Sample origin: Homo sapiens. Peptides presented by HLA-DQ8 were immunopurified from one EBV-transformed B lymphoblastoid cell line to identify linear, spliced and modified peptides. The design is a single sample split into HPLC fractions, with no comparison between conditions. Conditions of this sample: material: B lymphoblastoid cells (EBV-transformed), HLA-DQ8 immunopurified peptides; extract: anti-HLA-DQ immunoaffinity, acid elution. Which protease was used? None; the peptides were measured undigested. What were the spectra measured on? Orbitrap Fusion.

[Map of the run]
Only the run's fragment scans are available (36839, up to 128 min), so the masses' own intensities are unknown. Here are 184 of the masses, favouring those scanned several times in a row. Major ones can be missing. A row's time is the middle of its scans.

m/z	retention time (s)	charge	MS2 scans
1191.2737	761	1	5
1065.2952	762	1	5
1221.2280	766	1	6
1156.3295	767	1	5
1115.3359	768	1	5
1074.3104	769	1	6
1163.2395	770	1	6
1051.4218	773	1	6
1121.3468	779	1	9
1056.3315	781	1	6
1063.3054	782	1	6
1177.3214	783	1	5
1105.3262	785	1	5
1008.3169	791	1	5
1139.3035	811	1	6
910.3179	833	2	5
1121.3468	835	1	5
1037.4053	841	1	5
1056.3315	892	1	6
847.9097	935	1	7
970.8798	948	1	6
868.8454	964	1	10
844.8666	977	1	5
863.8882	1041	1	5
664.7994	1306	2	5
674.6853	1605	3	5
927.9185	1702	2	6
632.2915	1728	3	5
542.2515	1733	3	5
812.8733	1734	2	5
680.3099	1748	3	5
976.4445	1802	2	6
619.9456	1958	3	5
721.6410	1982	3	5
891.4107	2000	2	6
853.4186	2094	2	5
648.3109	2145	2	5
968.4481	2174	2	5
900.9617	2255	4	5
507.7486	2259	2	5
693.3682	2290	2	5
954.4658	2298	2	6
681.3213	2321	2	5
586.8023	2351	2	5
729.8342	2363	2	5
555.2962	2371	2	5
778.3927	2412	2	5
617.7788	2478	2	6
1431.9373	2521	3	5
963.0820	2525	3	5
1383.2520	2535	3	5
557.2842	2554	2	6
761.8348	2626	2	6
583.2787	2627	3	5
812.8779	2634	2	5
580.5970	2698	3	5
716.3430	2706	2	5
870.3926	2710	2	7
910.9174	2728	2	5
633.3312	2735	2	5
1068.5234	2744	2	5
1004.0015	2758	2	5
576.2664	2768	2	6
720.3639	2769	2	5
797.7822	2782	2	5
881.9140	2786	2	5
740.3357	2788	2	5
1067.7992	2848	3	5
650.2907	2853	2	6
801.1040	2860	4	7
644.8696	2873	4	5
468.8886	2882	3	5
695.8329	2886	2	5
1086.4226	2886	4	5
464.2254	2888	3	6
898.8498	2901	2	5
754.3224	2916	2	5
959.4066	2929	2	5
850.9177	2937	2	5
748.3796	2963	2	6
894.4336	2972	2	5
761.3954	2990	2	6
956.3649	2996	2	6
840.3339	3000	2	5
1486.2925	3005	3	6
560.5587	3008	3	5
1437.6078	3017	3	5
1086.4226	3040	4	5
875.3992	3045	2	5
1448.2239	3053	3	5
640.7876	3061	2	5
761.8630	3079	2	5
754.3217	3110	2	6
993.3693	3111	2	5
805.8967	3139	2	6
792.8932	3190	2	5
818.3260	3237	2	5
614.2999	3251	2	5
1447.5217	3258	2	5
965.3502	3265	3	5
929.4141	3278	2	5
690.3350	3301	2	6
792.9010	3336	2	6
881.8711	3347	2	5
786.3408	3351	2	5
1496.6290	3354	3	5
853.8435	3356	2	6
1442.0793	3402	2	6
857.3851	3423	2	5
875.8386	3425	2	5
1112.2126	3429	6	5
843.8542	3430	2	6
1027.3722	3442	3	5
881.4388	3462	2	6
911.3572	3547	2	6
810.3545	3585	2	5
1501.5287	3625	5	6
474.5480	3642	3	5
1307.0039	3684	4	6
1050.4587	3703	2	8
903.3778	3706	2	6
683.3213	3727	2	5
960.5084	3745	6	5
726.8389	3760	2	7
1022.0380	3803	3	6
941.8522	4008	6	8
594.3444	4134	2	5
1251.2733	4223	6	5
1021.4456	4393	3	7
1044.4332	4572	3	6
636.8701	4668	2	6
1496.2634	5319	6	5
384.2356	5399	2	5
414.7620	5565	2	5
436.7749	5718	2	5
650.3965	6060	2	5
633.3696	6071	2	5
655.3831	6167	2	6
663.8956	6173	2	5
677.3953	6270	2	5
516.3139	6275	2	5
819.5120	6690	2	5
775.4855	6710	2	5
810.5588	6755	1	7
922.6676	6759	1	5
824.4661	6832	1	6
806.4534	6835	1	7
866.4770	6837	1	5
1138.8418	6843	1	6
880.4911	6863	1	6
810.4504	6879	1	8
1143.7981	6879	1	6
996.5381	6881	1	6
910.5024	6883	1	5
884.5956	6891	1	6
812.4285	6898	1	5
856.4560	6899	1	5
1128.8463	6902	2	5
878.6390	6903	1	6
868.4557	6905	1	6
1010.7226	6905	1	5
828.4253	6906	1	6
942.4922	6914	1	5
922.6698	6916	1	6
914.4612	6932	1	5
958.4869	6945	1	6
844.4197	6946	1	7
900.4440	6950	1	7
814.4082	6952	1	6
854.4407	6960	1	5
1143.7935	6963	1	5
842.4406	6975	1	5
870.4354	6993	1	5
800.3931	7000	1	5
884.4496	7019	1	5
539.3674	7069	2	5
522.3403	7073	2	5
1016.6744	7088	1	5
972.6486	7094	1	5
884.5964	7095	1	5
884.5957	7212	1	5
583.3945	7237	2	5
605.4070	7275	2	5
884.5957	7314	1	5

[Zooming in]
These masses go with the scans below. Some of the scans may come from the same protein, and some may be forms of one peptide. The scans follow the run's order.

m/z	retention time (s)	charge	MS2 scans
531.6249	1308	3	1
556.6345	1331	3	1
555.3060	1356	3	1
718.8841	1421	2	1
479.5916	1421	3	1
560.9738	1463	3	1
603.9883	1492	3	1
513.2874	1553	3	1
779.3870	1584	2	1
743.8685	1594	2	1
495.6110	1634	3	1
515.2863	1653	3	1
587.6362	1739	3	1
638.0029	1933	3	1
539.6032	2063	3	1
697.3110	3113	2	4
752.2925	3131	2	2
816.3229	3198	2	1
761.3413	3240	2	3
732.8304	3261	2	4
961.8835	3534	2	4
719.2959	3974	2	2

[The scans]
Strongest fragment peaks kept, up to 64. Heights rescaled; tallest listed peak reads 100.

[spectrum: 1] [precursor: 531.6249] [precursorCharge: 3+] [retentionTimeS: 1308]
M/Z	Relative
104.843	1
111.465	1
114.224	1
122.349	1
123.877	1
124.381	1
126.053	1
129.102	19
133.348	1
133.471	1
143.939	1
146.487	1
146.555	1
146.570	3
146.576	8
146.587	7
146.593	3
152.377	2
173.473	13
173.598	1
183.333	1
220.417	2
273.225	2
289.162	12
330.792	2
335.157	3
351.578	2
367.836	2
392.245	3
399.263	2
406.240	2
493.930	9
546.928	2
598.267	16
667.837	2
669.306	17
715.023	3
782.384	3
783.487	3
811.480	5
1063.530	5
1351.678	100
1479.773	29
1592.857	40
Peak identities:
289.162  y(2)
598.267  y(5)
669.306  y(6)
335.157  y(6)^2
782.384  y(7)
1351.678  y(13)
1479.773  y(14)
493.930  y(14)^3
811.480  b(8)
406.240  b(8)^2
667.837  y(13)-NH3^2
1592.857  p
Candidate: LKADRAGVLAGHDNR
Certainty: 0.90
Source protein: Guanine nucleotide-binding protein G(I)/G(S)/G(T) subunit beta-1 (GNB1, P62873)

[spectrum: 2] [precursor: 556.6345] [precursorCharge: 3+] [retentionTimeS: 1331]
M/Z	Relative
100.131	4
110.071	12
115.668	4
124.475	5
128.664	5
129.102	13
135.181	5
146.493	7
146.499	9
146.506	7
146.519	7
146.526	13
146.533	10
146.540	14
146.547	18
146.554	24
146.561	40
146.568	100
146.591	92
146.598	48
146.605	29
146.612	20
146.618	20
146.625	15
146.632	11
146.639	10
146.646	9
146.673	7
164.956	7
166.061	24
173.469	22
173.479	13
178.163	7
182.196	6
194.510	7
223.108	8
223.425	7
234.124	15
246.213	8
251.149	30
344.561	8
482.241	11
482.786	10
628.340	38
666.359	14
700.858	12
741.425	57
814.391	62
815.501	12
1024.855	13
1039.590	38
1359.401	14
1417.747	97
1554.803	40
Peak identities:
628.340  y(5)
741.425  y(6)
1039.590  y(9)
1417.747  y(12)
1554.803  y(13)
251.149  b(2)
814.391  b(7)
129.102  y(1)-H2O
482.786  y(8)-H2O^2
700.858  y(12)-NH3^2
110.071  imm(H)
Candidate: IHSYQGQIISHEKK
Certainty: 0.90
Source protein: Melanoma inhibitory activity protein 2 (MIA2, Q96PC5)

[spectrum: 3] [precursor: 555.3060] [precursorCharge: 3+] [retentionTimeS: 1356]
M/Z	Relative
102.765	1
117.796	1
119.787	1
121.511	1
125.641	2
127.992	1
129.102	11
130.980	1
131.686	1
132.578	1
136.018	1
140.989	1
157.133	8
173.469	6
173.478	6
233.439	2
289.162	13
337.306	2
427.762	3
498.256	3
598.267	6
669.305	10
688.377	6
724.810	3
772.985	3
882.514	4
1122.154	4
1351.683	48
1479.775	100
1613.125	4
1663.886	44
Against scan 1, this peptide measures about 71.04 Da heavier. Recurring here: that scan's y(2), y(5), y(6), y(13) and y(14). Moved by the same mass: scan 1's b(8) to 882.514 (b(9) here).
Peak identities:
289.162  y(2)
598.267  y(5)
669.305  y(6)
1351.683  y(13)
1479.775  y(14)
882.514  b(9)
688.377  b(14)^2
157.133  a(2)
1663.886  p
Candidate: ALKADRAGVLAGHDNR
Certainty: 0.90
Source protein: Guanine nucleotide-binding protein G(I)/G(S)/G(T) subunit beta-1 (GNB1, P62873)

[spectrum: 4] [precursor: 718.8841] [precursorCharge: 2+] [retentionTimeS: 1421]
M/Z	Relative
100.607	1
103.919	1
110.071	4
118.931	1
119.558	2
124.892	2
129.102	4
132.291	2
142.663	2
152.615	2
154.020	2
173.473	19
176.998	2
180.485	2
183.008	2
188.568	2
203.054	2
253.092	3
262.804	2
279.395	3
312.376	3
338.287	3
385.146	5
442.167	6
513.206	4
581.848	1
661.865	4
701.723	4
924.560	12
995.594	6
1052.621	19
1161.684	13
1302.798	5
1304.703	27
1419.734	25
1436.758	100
Peak identities:
385.146  y(3)
442.167  y(4)
513.206  y(5)
924.560  b(9)
995.594  b(10)
1052.621  b(11)
1304.703  b(13)
1436.758  p
110.071  imm(H)
Candidate: LKADRAGVLAGHDN
Certainty: 0.90
Source protein: Guanine nucleotide-binding protein G(I)/G(S)/G(T) subunit beta-1 (GNB1, P62873)

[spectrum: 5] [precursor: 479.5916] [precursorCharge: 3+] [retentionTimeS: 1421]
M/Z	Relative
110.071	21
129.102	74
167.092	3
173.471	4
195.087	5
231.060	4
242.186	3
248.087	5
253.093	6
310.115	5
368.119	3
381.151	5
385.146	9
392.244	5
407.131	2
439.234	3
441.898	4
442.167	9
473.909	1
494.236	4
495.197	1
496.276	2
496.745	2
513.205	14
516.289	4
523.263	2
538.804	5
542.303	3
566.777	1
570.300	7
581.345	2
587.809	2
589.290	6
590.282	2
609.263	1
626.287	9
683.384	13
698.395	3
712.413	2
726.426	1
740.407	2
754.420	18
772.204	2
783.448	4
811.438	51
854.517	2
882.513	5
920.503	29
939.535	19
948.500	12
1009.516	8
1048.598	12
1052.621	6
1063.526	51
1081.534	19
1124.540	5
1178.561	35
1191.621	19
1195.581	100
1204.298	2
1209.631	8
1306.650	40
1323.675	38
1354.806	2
The same neutral mass as scan 4, at another charge and at about the same time. Shared peaks include scan 4's b(11), y(3), y(4) and y(5).
Peak identities:
248.087  y(2)
385.146  y(3)
442.167  y(4)
513.205  y(5)
626.287  y(6)
1009.516  y(10)
1124.540  y(11)
1195.581  y(12)
1323.675  y(13)
441.898  y(13)^3
242.186  b(2)
712.413  b(7)
1052.621  b(11)
231.060  y(2)-NH3
368.119  y(3)-NH3
495.197  y(5)-H2O
609.263  y(6)-NH3
496.745  y(10)-NH3^2
1178.561  y(12)-NH3
589.290  y(12)-H2O^2
1306.650  y(13)-NH3
167.092  int GH-CO
195.087  int GH
253.093  int HD
310.115  int GHD
381.151  int AGHD
110.071  imm(H)
Candidate: LKADRAGVLAGHDN
Certainty: 0.99
Source protein: Guanine nucleotide-binding protein G(I)/G(S)/G(T) subunit beta-1 (GNB1, P62873)

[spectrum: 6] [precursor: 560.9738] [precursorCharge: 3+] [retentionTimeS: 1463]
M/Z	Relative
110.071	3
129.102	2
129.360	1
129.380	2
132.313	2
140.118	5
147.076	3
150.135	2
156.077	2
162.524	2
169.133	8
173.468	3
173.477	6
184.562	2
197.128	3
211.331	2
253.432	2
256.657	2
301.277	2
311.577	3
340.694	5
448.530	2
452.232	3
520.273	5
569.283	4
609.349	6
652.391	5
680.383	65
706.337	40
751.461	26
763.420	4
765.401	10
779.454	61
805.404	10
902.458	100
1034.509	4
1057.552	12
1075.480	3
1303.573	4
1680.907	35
Peak identities:
156.077  y(1)
520.273  y(4)
706.337  y(6)
805.404  y(7)
902.458  y(8)
609.349  b(6)
680.383  b(7)
340.694  b(7)^2
779.454  b(8)
763.420  b(15)^2
652.391  a(7)
751.461  a(8)
1680.907  p
169.133  int VP-CO
197.128  int VP
110.071  imm(H)
Candidate: RPGQGIAVPVGEAHRH
Certainty: 0.90
Source protein: Solute carrier family 38 member 10 (SLC38A10, Q9HBR0)

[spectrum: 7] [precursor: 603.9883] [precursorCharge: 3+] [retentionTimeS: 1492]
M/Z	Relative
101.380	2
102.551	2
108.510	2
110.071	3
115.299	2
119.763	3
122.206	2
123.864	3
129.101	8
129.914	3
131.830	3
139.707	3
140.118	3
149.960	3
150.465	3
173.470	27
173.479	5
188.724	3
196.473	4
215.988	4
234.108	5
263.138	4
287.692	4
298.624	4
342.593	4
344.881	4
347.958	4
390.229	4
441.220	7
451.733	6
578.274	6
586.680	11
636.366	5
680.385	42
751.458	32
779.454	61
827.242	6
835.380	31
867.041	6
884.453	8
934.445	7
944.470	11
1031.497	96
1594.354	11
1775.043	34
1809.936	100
Compared with scan 6, this peptide measures about 129.04 Da heavier. Recurring here: scan 6's b(7) and b(8). Moved by the same mass: that scan's y(6) to 835.380 (y(7) here), y(7) to 934.445 (y(8) here), y(8) to 1031.497 (y(9) here).
Peak identities:
441.220  y(3)
578.274  y(4)
835.380  y(7)
934.445  y(8)
1031.497  y(9)
680.385  b(7)
779.454  b(8)
390.229  b(8)^2
751.458  a(8)
1809.936  p
110.071  imm(H)
Candidate: RPGQGIAVPVGEAHRHE
Certainty: 0.90
Source protein: Solute carrier family 38 member 10 (SLC38A10, Q9HBR0)

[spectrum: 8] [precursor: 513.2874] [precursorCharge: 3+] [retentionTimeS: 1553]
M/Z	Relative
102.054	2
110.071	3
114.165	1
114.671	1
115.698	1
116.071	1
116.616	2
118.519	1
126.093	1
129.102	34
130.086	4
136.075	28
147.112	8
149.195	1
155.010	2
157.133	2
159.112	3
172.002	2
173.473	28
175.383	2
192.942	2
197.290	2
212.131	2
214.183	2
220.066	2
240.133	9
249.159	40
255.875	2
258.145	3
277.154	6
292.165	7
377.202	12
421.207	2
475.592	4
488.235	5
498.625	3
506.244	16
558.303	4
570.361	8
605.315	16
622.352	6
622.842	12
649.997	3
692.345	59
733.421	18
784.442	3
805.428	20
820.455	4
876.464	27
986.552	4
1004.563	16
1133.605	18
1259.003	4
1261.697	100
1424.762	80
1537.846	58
Peak identities:
147.112  y(1)
377.202  y(3)
506.244  y(4)
605.315  y(5)
692.345  y(6)
805.428  y(7)
876.464  y(8)
1004.563  y(9)
1133.605  y(10)
1261.697  y(11)
1424.762  y(12)
475.592  y(12)^3
277.154  b(2)
733.421  b(6)
129.102  y(1)-H2O
130.086  y(1)-NH3
258.145  y(2)-H2O
488.235  y(4)-H2O
986.552  y(9)-H2O
558.303  y(10)-H2O^2
622.352  y(11)-H2O^2
622.842  b(11)-H2O^2
249.159  a(2)
1537.846  p
292.165  int YK
421.207  int YKE
102.054  imm(E)
136.075  imm(Y)
Candidate: LYKEKALSVETEK
Certainty: 0.99
Source protein: RNA-binding protein RO60 (RO60, P10155)

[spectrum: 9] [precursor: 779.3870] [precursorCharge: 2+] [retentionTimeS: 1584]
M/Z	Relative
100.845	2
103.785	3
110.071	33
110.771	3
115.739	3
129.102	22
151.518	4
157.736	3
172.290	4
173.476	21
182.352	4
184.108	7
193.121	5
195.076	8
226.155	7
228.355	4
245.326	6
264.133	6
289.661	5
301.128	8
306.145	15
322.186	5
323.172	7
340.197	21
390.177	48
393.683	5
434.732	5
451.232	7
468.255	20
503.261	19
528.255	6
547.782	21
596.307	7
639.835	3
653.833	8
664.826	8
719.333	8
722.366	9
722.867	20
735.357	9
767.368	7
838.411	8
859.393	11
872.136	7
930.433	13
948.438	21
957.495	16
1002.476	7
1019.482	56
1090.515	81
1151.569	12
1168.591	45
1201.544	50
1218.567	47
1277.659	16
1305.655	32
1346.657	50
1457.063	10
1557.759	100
Peak identities:
390.177  y(3)
503.261  y(4)
719.333  y(6)
948.438  y(8)
1019.482  y(9)
1090.515  y(10)
1218.567  y(11)
1346.657  y(12)
722.366  y(13)^2
340.197  b(3)
468.255  b(4)
528.255  b(10)^2
1168.591  b(11)
1305.655  b(12)
930.433  y(8)-H2O
1201.544  y(11)-NH3
664.826  y(12)-H2O^2
195.076  b(2)-NH3
322.186  b(3)-H2O
323.172  b(3)-NH3
451.232  b(4)-NH3
1151.569  b(11)-NH3
184.108  a(2)
1277.659  a(12)
1557.759  p
226.155  int PK
301.128  int HY
110.071  imm(H)
Candidate: NPKQAATQSELHYA
Certainty: 0.99
Source protein: CMRF35-like molecule 8 (CD300A, Q9UGN4)

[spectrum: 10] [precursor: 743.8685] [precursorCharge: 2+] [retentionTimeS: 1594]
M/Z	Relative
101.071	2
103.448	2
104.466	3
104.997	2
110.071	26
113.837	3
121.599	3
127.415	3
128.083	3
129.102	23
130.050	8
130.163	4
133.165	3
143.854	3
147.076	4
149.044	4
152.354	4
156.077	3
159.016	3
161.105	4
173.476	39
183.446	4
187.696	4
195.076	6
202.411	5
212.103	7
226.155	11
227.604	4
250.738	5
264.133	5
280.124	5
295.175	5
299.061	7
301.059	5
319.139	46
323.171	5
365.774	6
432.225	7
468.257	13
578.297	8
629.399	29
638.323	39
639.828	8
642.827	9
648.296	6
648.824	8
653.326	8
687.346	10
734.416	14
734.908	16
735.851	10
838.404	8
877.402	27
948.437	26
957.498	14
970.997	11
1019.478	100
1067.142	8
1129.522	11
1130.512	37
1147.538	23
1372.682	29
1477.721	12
Relative to scan 9, this peptide measures about 71.04 Da lighter. Recurring here: that scan's b(4). Moved by the same mass: that scan's y(3) to 319.139 (y(2) here), y(4) to 432.225 (y(3) here), y(6) to 648.296 (y(5) here), y(8) to 877.402 (y(7) here), y(9) to 948.437 (y(8) here).
Peak identities:
319.139  y(2)
432.225  y(3)
648.296  y(5)
877.402  y(7)
948.437  y(8)
1019.478  y(9)
1147.538  y(10)
638.323  y(11)^2
1372.682  y(12)
212.103  b(2)
468.257  b(4)
653.326  b(12)^2
1129.522  y(10)-H2O
1130.512  y(10)-NH3
195.076  b(2)-NH3
323.171  b(3)-NH3
226.155  int PK
101.071  imm(Q)
110.071  imm(H)
Candidate: NPKQAATQSELHY
Certainty: 0.99
Source protein: CMRF35-like molecule 8 (CD300A, Q9UGN4)

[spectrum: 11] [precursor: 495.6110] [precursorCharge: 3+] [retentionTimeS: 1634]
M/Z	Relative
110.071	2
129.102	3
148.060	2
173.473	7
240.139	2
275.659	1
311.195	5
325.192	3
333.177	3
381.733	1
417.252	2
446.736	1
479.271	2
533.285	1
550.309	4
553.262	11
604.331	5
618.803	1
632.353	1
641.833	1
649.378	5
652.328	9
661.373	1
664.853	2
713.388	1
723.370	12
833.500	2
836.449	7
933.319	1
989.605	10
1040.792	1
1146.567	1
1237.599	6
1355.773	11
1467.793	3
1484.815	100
Peak identities:
333.177  y(3)
553.262  y(5)
652.328  y(6)
723.370  y(7)
836.449  y(8)
479.271  b(4)
240.139  b(4)^2
550.309  b(5)
275.659  b(5)^2
649.378  b(6)
325.192  b(6)^2
381.733  b(7)^2
833.500  b(8)
417.252  b(8)^2
129.102  y(1)-H2O
533.285  b(5)-NH3
632.353  b(6)-NH3
1484.815  p
110.071  imm(H)
Candidate: KVNHAVLAVGYGEK
Certainty: 0.99
Source protein: Pro-cathepsin H (CTSH, P09668)

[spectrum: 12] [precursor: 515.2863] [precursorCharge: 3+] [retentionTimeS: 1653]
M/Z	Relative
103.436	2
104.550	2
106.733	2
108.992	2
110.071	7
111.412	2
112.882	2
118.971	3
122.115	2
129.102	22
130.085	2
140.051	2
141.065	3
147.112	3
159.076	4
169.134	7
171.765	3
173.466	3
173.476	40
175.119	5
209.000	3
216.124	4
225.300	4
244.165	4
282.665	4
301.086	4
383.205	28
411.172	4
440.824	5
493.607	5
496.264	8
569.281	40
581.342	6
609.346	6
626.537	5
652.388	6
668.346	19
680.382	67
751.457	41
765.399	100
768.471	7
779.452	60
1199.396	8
Compared with scan 6, this peptide measures about 137.06 Da lighter. Shared peaks include scan 6's b(6), b(7) and b(8). Moved by the same mass: scan 6's y(6) to 569.281 (y(5) here), y(7) to 668.346 (y(6) here), y(8) to 765.399 (y(7) here).
Peak identities:
175.119  y(1)
569.281  y(5)
668.346  y(6)
765.399  y(7)
383.205  y(7)^2
496.264  b(5)
609.346  b(6)
680.382  b(7)
779.452  b(8)
652.388  a(7)
751.457  a(8)
110.071  imm(H)
Candidate: RPGQGIAVPVGEAHR
Certainty: 0.99
Source protein: Solute carrier family 38 member 10 (SLC38A10, Q9HBR0)

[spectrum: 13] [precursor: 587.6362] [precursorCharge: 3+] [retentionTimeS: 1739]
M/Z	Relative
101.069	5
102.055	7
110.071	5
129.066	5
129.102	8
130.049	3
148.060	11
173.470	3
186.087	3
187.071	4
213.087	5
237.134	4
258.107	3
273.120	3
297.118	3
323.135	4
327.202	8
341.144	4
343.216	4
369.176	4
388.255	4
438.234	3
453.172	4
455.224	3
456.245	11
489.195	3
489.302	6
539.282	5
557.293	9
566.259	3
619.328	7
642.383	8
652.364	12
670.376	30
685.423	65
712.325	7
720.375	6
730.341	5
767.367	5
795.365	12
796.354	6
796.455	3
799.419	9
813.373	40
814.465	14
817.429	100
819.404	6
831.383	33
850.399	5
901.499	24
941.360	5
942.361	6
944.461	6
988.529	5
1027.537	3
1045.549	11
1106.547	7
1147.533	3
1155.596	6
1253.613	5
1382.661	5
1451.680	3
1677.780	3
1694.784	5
Peak identities:
148.060  y(1)
619.328  y(5)
720.375  y(6)
817.429  y(7)
730.341  b(6)
831.383  b(7)
944.461  b(8)
130.049  y(1)-H2O
799.419  y(7)-H2O
213.087  b(2)-H2O
341.144  b(3)-H2O
712.325  b(6)-H2O
813.373  b(7)-H2O
102.055  a(1)
258.107  int QE
327.202  int PTK
456.245  int PTKE
557.293  int PTKET
670.376  int PTKETI
101.069  imm(Q)
Candidate: ETQEKNTLPTKETIE
Certainty: 0.90
Source protein: Thymosin beta-10 (TMSB10, P63313)

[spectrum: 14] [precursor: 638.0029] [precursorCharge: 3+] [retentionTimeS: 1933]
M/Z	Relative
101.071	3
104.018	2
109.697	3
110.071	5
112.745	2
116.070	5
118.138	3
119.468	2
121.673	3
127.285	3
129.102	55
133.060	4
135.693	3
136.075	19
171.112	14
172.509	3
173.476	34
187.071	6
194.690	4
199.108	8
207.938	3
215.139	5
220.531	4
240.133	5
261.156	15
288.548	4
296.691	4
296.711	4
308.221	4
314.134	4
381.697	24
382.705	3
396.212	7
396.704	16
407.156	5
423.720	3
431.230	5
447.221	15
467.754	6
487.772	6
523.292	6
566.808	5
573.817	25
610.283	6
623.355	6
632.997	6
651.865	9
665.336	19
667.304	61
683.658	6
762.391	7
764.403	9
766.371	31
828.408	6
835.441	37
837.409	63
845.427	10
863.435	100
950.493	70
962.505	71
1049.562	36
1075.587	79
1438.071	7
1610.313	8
Peak identities:
133.060  y(1)
261.156  y(2)
447.221  y(4)
610.283  y(5)
667.304  y(6)
766.371  y(7)
837.409  y(8)
950.493  y(9)
1049.562  y(10)
199.108  b(2)
314.134  b(3)
396.704  b(7)^2
863.435  b(8)
962.505  b(9)
1075.587  b(10)
573.817  b(11)^2
623.355  b(12)^2
651.865  b(13)^2
523.292  b(5)-H2O
845.427  b(8)-H2O
171.112  a(2)
835.441  a(8)
187.071  int GE
407.156  int GYGE
110.071  imm(H)
136.075  imm(Y)
Candidate: TPDKVNHAVLAVGYGEKN
Certainty: 0.99
Source protein: Pro-cathepsin H (CTSH, P09668)

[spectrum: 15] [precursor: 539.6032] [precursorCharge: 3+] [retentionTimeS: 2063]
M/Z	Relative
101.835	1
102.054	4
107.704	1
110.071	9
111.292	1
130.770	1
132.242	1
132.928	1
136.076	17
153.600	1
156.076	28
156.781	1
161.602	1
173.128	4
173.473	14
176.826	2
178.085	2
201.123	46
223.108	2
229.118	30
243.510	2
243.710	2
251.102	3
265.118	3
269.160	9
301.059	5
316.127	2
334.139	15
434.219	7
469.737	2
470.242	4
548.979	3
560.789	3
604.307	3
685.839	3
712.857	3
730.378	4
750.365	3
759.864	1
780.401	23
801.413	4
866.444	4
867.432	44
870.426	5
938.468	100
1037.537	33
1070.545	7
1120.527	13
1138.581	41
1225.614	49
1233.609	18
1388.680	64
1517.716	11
Peak identities:
156.076  y(1)
269.160  y(2)
780.401  y(6)
867.432  y(7)
434.219  y(7)^2
938.468  y(8)
469.737  y(8)^2
1037.537  y(9)
1138.581  y(10)
1225.614  y(11)
1388.680  y(12)
1517.716  y(13)
229.118  b(2)
750.365  b(7)
560.789  y(10)-H2O^2
604.307  y(11)-H2O^2
685.839  y(12)-H2O^2
201.123  a(2)
223.108  int YS-CO
251.102  int YS
102.054  imm(E)
110.071  imm(H)
136.076  imm(Y)
Candidate: VEYSTVASPREELH
Certainty: 0.99
Source protein: CMRF35-like molecule 8 (CD300A, Q9UGN4)

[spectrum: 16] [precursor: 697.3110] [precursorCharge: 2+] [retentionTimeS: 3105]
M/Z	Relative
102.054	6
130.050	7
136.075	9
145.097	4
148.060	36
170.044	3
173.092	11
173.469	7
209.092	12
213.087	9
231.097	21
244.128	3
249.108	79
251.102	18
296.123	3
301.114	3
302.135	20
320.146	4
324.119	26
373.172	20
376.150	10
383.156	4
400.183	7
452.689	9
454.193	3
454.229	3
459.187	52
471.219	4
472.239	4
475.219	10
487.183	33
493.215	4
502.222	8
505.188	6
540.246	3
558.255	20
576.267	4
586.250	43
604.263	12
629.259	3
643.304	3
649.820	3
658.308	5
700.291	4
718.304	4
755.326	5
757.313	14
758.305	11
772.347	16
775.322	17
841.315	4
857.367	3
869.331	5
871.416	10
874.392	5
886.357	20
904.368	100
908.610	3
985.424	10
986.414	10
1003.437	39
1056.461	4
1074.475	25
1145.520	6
Peak identities:
148.060  y(1)
249.108  y(2)
320.146  y(3)
505.188  b(4)
604.263  b(5)
718.304  b(6)
775.322  b(7)
904.368  b(8)
1003.437  b(9)
1074.475  b(10)
1145.520  b(11)
130.050  y(1)-H2O
231.097  y(2)-H2O
302.135  y(3)-H2O
373.172  y(4)-H2O
472.239  y(5)-H2O
658.308  y(7)-H2O
772.347  y(8)-H2O
871.416  y(9)-H2O
209.092  b(2)-H2O
324.119  b(3)-H2O
487.183  b(4)-H2O
586.250  b(5)-H2O
700.291  b(6)-H2O
757.313  b(7)-H2O
758.305  b(7)-NH3
886.357  b(8)-H2O
985.424  b(9)-H2O
986.414  b(9)-NH3
1056.461  b(10)-H2O
102.054  a(1)
576.267  a(5)
145.097  int AT-CO
173.092  int AT
213.087  int PD
244.128  int AAT
301.114  int NGE
376.150  int PDY
400.183  int VNGE
475.219  int PDYV
136.075  imm(Y)
Candidate: EPDYVNGEVAATE
Certainty: 0.99
Source protein: Linker for activation of T-cells family member 2 (LAT2, Q9GZY6)

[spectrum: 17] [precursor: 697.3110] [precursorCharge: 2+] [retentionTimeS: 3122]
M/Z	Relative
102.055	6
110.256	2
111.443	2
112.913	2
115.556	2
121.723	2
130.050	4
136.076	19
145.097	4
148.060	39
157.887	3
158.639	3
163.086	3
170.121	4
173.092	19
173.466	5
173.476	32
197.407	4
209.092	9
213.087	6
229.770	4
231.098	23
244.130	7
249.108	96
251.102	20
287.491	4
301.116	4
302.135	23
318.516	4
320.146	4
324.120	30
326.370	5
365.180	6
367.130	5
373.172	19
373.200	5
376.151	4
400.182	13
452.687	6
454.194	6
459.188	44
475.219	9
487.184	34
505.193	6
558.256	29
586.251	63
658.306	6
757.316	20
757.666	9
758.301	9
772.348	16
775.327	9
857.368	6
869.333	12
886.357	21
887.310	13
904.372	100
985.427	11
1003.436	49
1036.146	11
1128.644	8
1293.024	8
The same precursor as scan 16 and at about the same time. Shared peaks include that scan's b(4), b(7), b(8), b(9), y(1), y(2) and y(3).
Peak identities:
148.060  y(1)
249.108  y(2)
320.146  y(3)
505.193  b(4)
775.327  b(7)
904.372  b(8)
1003.436  b(9)
130.050  y(1)-H2O
231.098  y(2)-H2O
302.135  y(3)-H2O
373.172  y(4)-H2O
658.306  y(7)-H2O
772.348  y(8)-H2O
209.092  b(2)-H2O
324.120  b(3)-H2O
487.184  b(4)-H2O
586.251  b(5)-H2O
757.316  b(7)-H2O
758.301  b(7)-NH3
886.357  b(8)-H2O
985.427  b(9)-H2O
102.055  a(1)
145.097  int AT-CO
173.092  int AT
213.087  int PD
244.130  int AAT
301.116  int NGE
376.151  int PDY
400.182  int VNGE
475.219  int PDYV
136.076  imm(Y)
Candidate: EPDYVNGEVAATE
Certainty: 0.99
Source protein: Linker for activation of T-cells family member 2 (LAT2, Q9GZY6)

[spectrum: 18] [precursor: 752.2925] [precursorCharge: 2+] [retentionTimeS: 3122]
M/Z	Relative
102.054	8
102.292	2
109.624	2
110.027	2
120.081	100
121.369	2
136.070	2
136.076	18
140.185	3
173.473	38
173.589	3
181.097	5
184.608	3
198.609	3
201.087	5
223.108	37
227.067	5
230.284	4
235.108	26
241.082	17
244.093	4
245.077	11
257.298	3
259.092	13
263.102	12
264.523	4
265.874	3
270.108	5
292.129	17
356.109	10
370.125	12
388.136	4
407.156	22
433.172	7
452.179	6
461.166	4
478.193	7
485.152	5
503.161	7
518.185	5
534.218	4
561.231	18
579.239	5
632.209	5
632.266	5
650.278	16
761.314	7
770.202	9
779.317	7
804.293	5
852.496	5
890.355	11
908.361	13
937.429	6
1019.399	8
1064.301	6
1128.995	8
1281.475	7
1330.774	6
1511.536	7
Peak identities:
223.108  y(2)
292.129  b(2)
407.156  b(3)
478.193  b(4)
579.239  b(5)
650.278  b(6)
779.317  b(7)
908.361  b(8)
1281.475  b(11)
461.166  b(4)-NH3
561.231  b(5)-H2O
632.266  b(6)-H2O
761.314  b(7)-H2O
890.355  b(8)-H2O
1019.399  b(9)-H2O
201.087  int AE
227.067  int ED-H2O
235.108  int DF-CO
241.082  int EE-H2O
244.093  int QD
245.077  int ED
259.092  int EE
263.102  int DF
370.125  int EEE-H2O
388.136  int EEE
503.161  int EEED
102.054  imm(E)
120.081  imm(F)
136.076  imm(Y)
Candidate: YQDATAEEEEDFG
Certainty: 0.99
Source protein: Tubulin beta chain (TUBB, P07437)

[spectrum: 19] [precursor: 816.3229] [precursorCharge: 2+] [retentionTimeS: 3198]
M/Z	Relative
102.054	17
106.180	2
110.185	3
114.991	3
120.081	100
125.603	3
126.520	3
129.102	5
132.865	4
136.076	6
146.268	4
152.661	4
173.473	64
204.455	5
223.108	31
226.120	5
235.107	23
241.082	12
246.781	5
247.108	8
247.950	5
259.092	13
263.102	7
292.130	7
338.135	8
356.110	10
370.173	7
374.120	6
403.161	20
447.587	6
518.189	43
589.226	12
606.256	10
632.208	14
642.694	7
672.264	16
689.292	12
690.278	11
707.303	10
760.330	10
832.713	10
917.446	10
Against scan 18, this peptide measures about 128.06 Da heavier. The peaks in common include scan 18's y(2). Moved by the same mass: that scan's b(4) to 606.256 (b(5) here), b(5) to 707.303 (b(6) here).
Peak identities:
223.108  y(2)
338.135  y(3)
292.130  b(2)
606.256  b(5)
707.303  b(6)
403.161  b(3)-NH3
518.189  b(4)-NH3
589.226  b(5)-NH3
689.292  b(6)-H2O
690.278  b(6)-NH3
760.330  b(7)-H2O
235.107  int DF-CO
241.082  int EE-H2O
259.092  int EE
263.102  int DF
356.110  int EED-H2O
374.120  int EED
102.054  imm(E)
120.081  imm(F)
136.076  imm(Y)
Candidate: QYQDATAEEEEDFG
Certainty: 0.90
Source protein: Tubulin beta chain (TUBB, P07437)

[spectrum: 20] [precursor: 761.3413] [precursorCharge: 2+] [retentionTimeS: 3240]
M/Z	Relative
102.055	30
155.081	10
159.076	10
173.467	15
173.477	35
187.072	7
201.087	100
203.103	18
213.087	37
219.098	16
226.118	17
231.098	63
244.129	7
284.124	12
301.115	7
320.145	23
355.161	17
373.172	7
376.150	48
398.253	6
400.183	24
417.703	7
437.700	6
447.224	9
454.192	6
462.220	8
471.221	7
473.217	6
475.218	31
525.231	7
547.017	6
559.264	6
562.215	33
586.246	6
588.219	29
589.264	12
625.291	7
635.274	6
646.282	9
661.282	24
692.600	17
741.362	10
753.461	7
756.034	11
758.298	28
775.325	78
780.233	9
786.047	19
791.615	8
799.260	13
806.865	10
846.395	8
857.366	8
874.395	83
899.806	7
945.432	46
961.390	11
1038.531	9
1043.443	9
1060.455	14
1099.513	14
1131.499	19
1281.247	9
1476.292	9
Peak identities:
219.098  y(2)
320.145  y(3)
462.220  y(5)
187.072  b(2)
284.124  b(3)
562.215  b(5)
661.282  b(6)
775.325  b(7)
961.390  b(9)
1060.455  b(10)
1131.499  b(11)
201.087  y(2)-H2O
373.172  y(4)-H2O
758.298  b(7)-NH3
159.076  a(2)
226.118  int AAT-H2O
244.129  int AAT
301.115  int NGE
376.150  int PDY
400.183  int VNGE
475.218  int PDYV
589.264  int PDYVN
646.282  int PDYVNG
102.055  imm(E)
Candidate: GEPDYVNGEVAATEA
Certainty: 0.99
Source protein: Linker for activation of T-cells family member 2 (LAT2, Q9GZY6)

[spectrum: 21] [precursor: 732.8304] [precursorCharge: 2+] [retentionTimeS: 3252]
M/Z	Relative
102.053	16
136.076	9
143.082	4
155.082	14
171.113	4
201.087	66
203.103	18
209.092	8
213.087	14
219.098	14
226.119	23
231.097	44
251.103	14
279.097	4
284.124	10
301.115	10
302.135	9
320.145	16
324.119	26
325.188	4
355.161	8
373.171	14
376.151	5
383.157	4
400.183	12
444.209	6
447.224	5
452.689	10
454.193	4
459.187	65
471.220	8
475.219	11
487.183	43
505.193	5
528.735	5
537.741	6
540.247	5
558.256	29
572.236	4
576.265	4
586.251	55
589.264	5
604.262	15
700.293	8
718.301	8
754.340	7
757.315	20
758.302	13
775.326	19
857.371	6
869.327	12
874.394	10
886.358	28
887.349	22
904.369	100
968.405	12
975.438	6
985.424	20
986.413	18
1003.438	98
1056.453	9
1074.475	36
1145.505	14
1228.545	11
Relative to scan 20, this peptide measures about 57.02 Da lighter. Shared peaks include that scan's y(2) and y(3). Moved by the same mass: that scan's b(5) to 505.193 (b(4) here), b(6) to 604.262 (b(5) here), b(7) to 718.301 (b(6) here), b(9) to 904.369 (b(8) here), b(10) to 1003.438 (b(9) here).
Peak identities:
219.098  y(2)
320.145  y(3)
505.193  b(4)
604.262  b(5)
718.301  b(6)
775.326  b(7)
904.369  b(8)
1003.438  b(9)
1074.475  b(10)
1145.505  b(11)
201.087  y(2)-H2O
302.135  y(3)-H2O
373.171  y(4)-H2O
444.209  y(5)-H2O
209.092  b(2)-H2O
324.119  b(3)-H2O
487.183  b(4)-H2O
586.251  b(5)-H2O
700.293  b(6)-H2O
757.315  b(7)-H2O
758.302  b(7)-NH3
886.358  b(8)-H2O
887.349  b(8)-NH3
985.424  b(9)-H2O
986.413  b(9)-NH3
1228.545  b(12)-H2O
102.053  a(1)
576.265  a(5)
975.438  a(9)
143.082  int AA
171.113  int VA
203.103  int TE-CO
213.087  int PD
231.097  int TE
251.103  int DY-CO
279.097  int DY
301.115  int NGE
376.151  int PDY
400.183  int VNGE
475.219  int PDYV
589.264  int PDYVN
136.076  imm(Y)
Candidate: EPDYVNGEVAATEA
Certainty: 0.99
Source protein: Linker for activation of T-cells family member 2 (LAT2, Q9GZY6)

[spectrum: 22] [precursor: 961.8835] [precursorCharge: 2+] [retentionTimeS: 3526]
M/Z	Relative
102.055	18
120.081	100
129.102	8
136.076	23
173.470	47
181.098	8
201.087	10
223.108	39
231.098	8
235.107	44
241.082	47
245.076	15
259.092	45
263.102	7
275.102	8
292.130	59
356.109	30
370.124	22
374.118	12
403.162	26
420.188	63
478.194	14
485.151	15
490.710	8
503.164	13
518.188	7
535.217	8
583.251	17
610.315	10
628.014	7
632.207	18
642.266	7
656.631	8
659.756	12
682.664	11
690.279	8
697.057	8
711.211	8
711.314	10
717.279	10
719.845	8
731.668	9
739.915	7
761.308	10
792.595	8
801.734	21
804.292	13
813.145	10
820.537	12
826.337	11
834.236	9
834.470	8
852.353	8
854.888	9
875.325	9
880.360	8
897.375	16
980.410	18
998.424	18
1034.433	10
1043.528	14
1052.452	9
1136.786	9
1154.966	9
Relative to scan 19, this peptide measures about 291.12 Da heavier. Recurring here: scan 19's y(2). Shifted by that mass: scan 19's b(2) to 583.251 (b(4) here), b(5) to 897.375 (b(7) here), b(6) to 998.424 (b(8) here).
Peak identities:
223.108  y(2)
292.130  b(2)
420.188  b(3)
583.251  b(4)
711.314  b(5)
826.337  b(6)
897.375  b(7)
998.424  b(8)
275.102  b(2)-NH3
403.162  b(3)-NH3
980.410  b(8)-H2O
356.109  int EED-H2O
374.118  int EED
478.194  int YQDA
503.164  int EEED
535.217  int QYQD
102.055  imm(E)
120.081  imm(F)
136.076  imm(Y)
Candidate: YQQYQDATAEEEEDFG
Certainty: 0.99
Source protein: Tubulin beta chain (TUBB, P07437)

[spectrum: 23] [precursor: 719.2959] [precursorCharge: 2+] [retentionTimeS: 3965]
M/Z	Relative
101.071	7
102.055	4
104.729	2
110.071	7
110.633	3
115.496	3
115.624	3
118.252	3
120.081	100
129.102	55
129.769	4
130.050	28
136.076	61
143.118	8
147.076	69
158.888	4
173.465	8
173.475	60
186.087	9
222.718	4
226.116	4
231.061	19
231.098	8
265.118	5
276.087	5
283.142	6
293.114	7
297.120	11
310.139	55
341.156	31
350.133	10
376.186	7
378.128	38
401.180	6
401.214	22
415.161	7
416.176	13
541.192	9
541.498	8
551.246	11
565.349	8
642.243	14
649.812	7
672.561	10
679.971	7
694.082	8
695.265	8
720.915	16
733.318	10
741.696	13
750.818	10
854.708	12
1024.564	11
Peak identities:
147.076  y(1)
310.139  y(2)
231.061  b(2)
378.128  b(3)
541.192  b(4)
642.243  b(5)
130.050  y(1)-NH3
293.114  y(2)-NH3
695.265  b(6)-H2O
350.133  a(3)
186.087  int GQ
231.098  int TE
265.118  int YT
416.176  int TEGQ
101.071  imm(Q)
102.055  imm(E)
120.081  imm(F)
136.076  imm(Y)
Candidate: DDFYTATEGQYQ
Certainty: 0.95
Source protein: Tyrosine-protein kinase Lyn (LYN, P07948)

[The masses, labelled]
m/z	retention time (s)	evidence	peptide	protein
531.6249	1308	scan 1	LKADRAGVLAGHDNR	GNB1
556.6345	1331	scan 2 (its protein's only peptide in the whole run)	IHSYQGQIISHEKK	MIA2 (rests on one peptide)
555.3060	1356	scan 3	ALKADRAGVLAGHDNR	GNB1
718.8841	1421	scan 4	LKADRAGVLAGHDN	GNB1
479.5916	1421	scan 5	LKADRAGVLAGHDN	GNB1
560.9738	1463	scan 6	RPGQGIAVPVGEAHRH	SLC38A10
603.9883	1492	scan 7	RPGQGIAVPVGEAHRHE	SLC38A10
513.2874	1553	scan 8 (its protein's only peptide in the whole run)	LYKEKALSVETEK	RO60 (rests on one peptide)
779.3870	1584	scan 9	NPKQAATQSELHYA	CD300A
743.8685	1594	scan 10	NPKQAATQSELHY	CD300A
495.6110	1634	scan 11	KVNHAVLAVGYGEK	CTSH
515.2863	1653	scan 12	RPGQGIAVPVGEAHR	SLC38A10
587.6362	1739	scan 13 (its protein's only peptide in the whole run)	ETQEKNTLPTKETIE	TMSB10 (rests on one peptide)
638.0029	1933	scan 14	TPDKVNHAVLAVGYGEKN	CTSH
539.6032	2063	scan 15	VEYSTVASPREELH	CD300A
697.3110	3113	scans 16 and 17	EPDYVNGEVAATE	LAT2
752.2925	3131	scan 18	YQDATAEEEEDFG	TUBB
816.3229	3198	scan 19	QYQDATAEEEEDFG	TUBB
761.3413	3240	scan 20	GEPDYVNGEVAATEA	LAT2
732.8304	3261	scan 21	EPDYVNGEVAATEA	LAT2
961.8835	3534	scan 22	YQQYQDATAEEEEDFG	TUBB
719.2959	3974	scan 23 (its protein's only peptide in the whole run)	DDFYTATEGQYQ	LYN (rests on one peptide)

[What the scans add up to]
- Scans 1, 3, 4 and 5: 3 peptides of Guanine nucleotide-binding protein G(I)/G(S)/G(T) subunit beta-1 (GNB1, P62873). These scans cover residues 299-314 of its 340 residues.
- Scans 6, 7 and 12: 3 peptides of Solute carrier family 38 member 10 (SLC38A10, Q9HBR0). These scans cover residues 482-498 of its 1119 residues.
- Scans 9, 10 and 15: 3 peptides of CMRF35-like molecule 8 (CD300A, Q9UGN4). These scans cover residues 219-232 and 253-266 of its 299 residues.
- Scans 11 and 14: 2 peptides of Pro-cathepsin H (CTSH, P09668). These scans cover residues 275-292 of its 335 residues.
- Scans 16, 17, 20 and 21: 3 peptides of Linker for activation of T-cells family member 2 (LAT2, Q9GZY6). These scans cover residues 229-243 of its 243 residues.
- Scans 18, 19 and 22: 3 peptides of Tubulin beta chain (TUBB, P07437). These scans cover residues 422-437 of its 444 residues.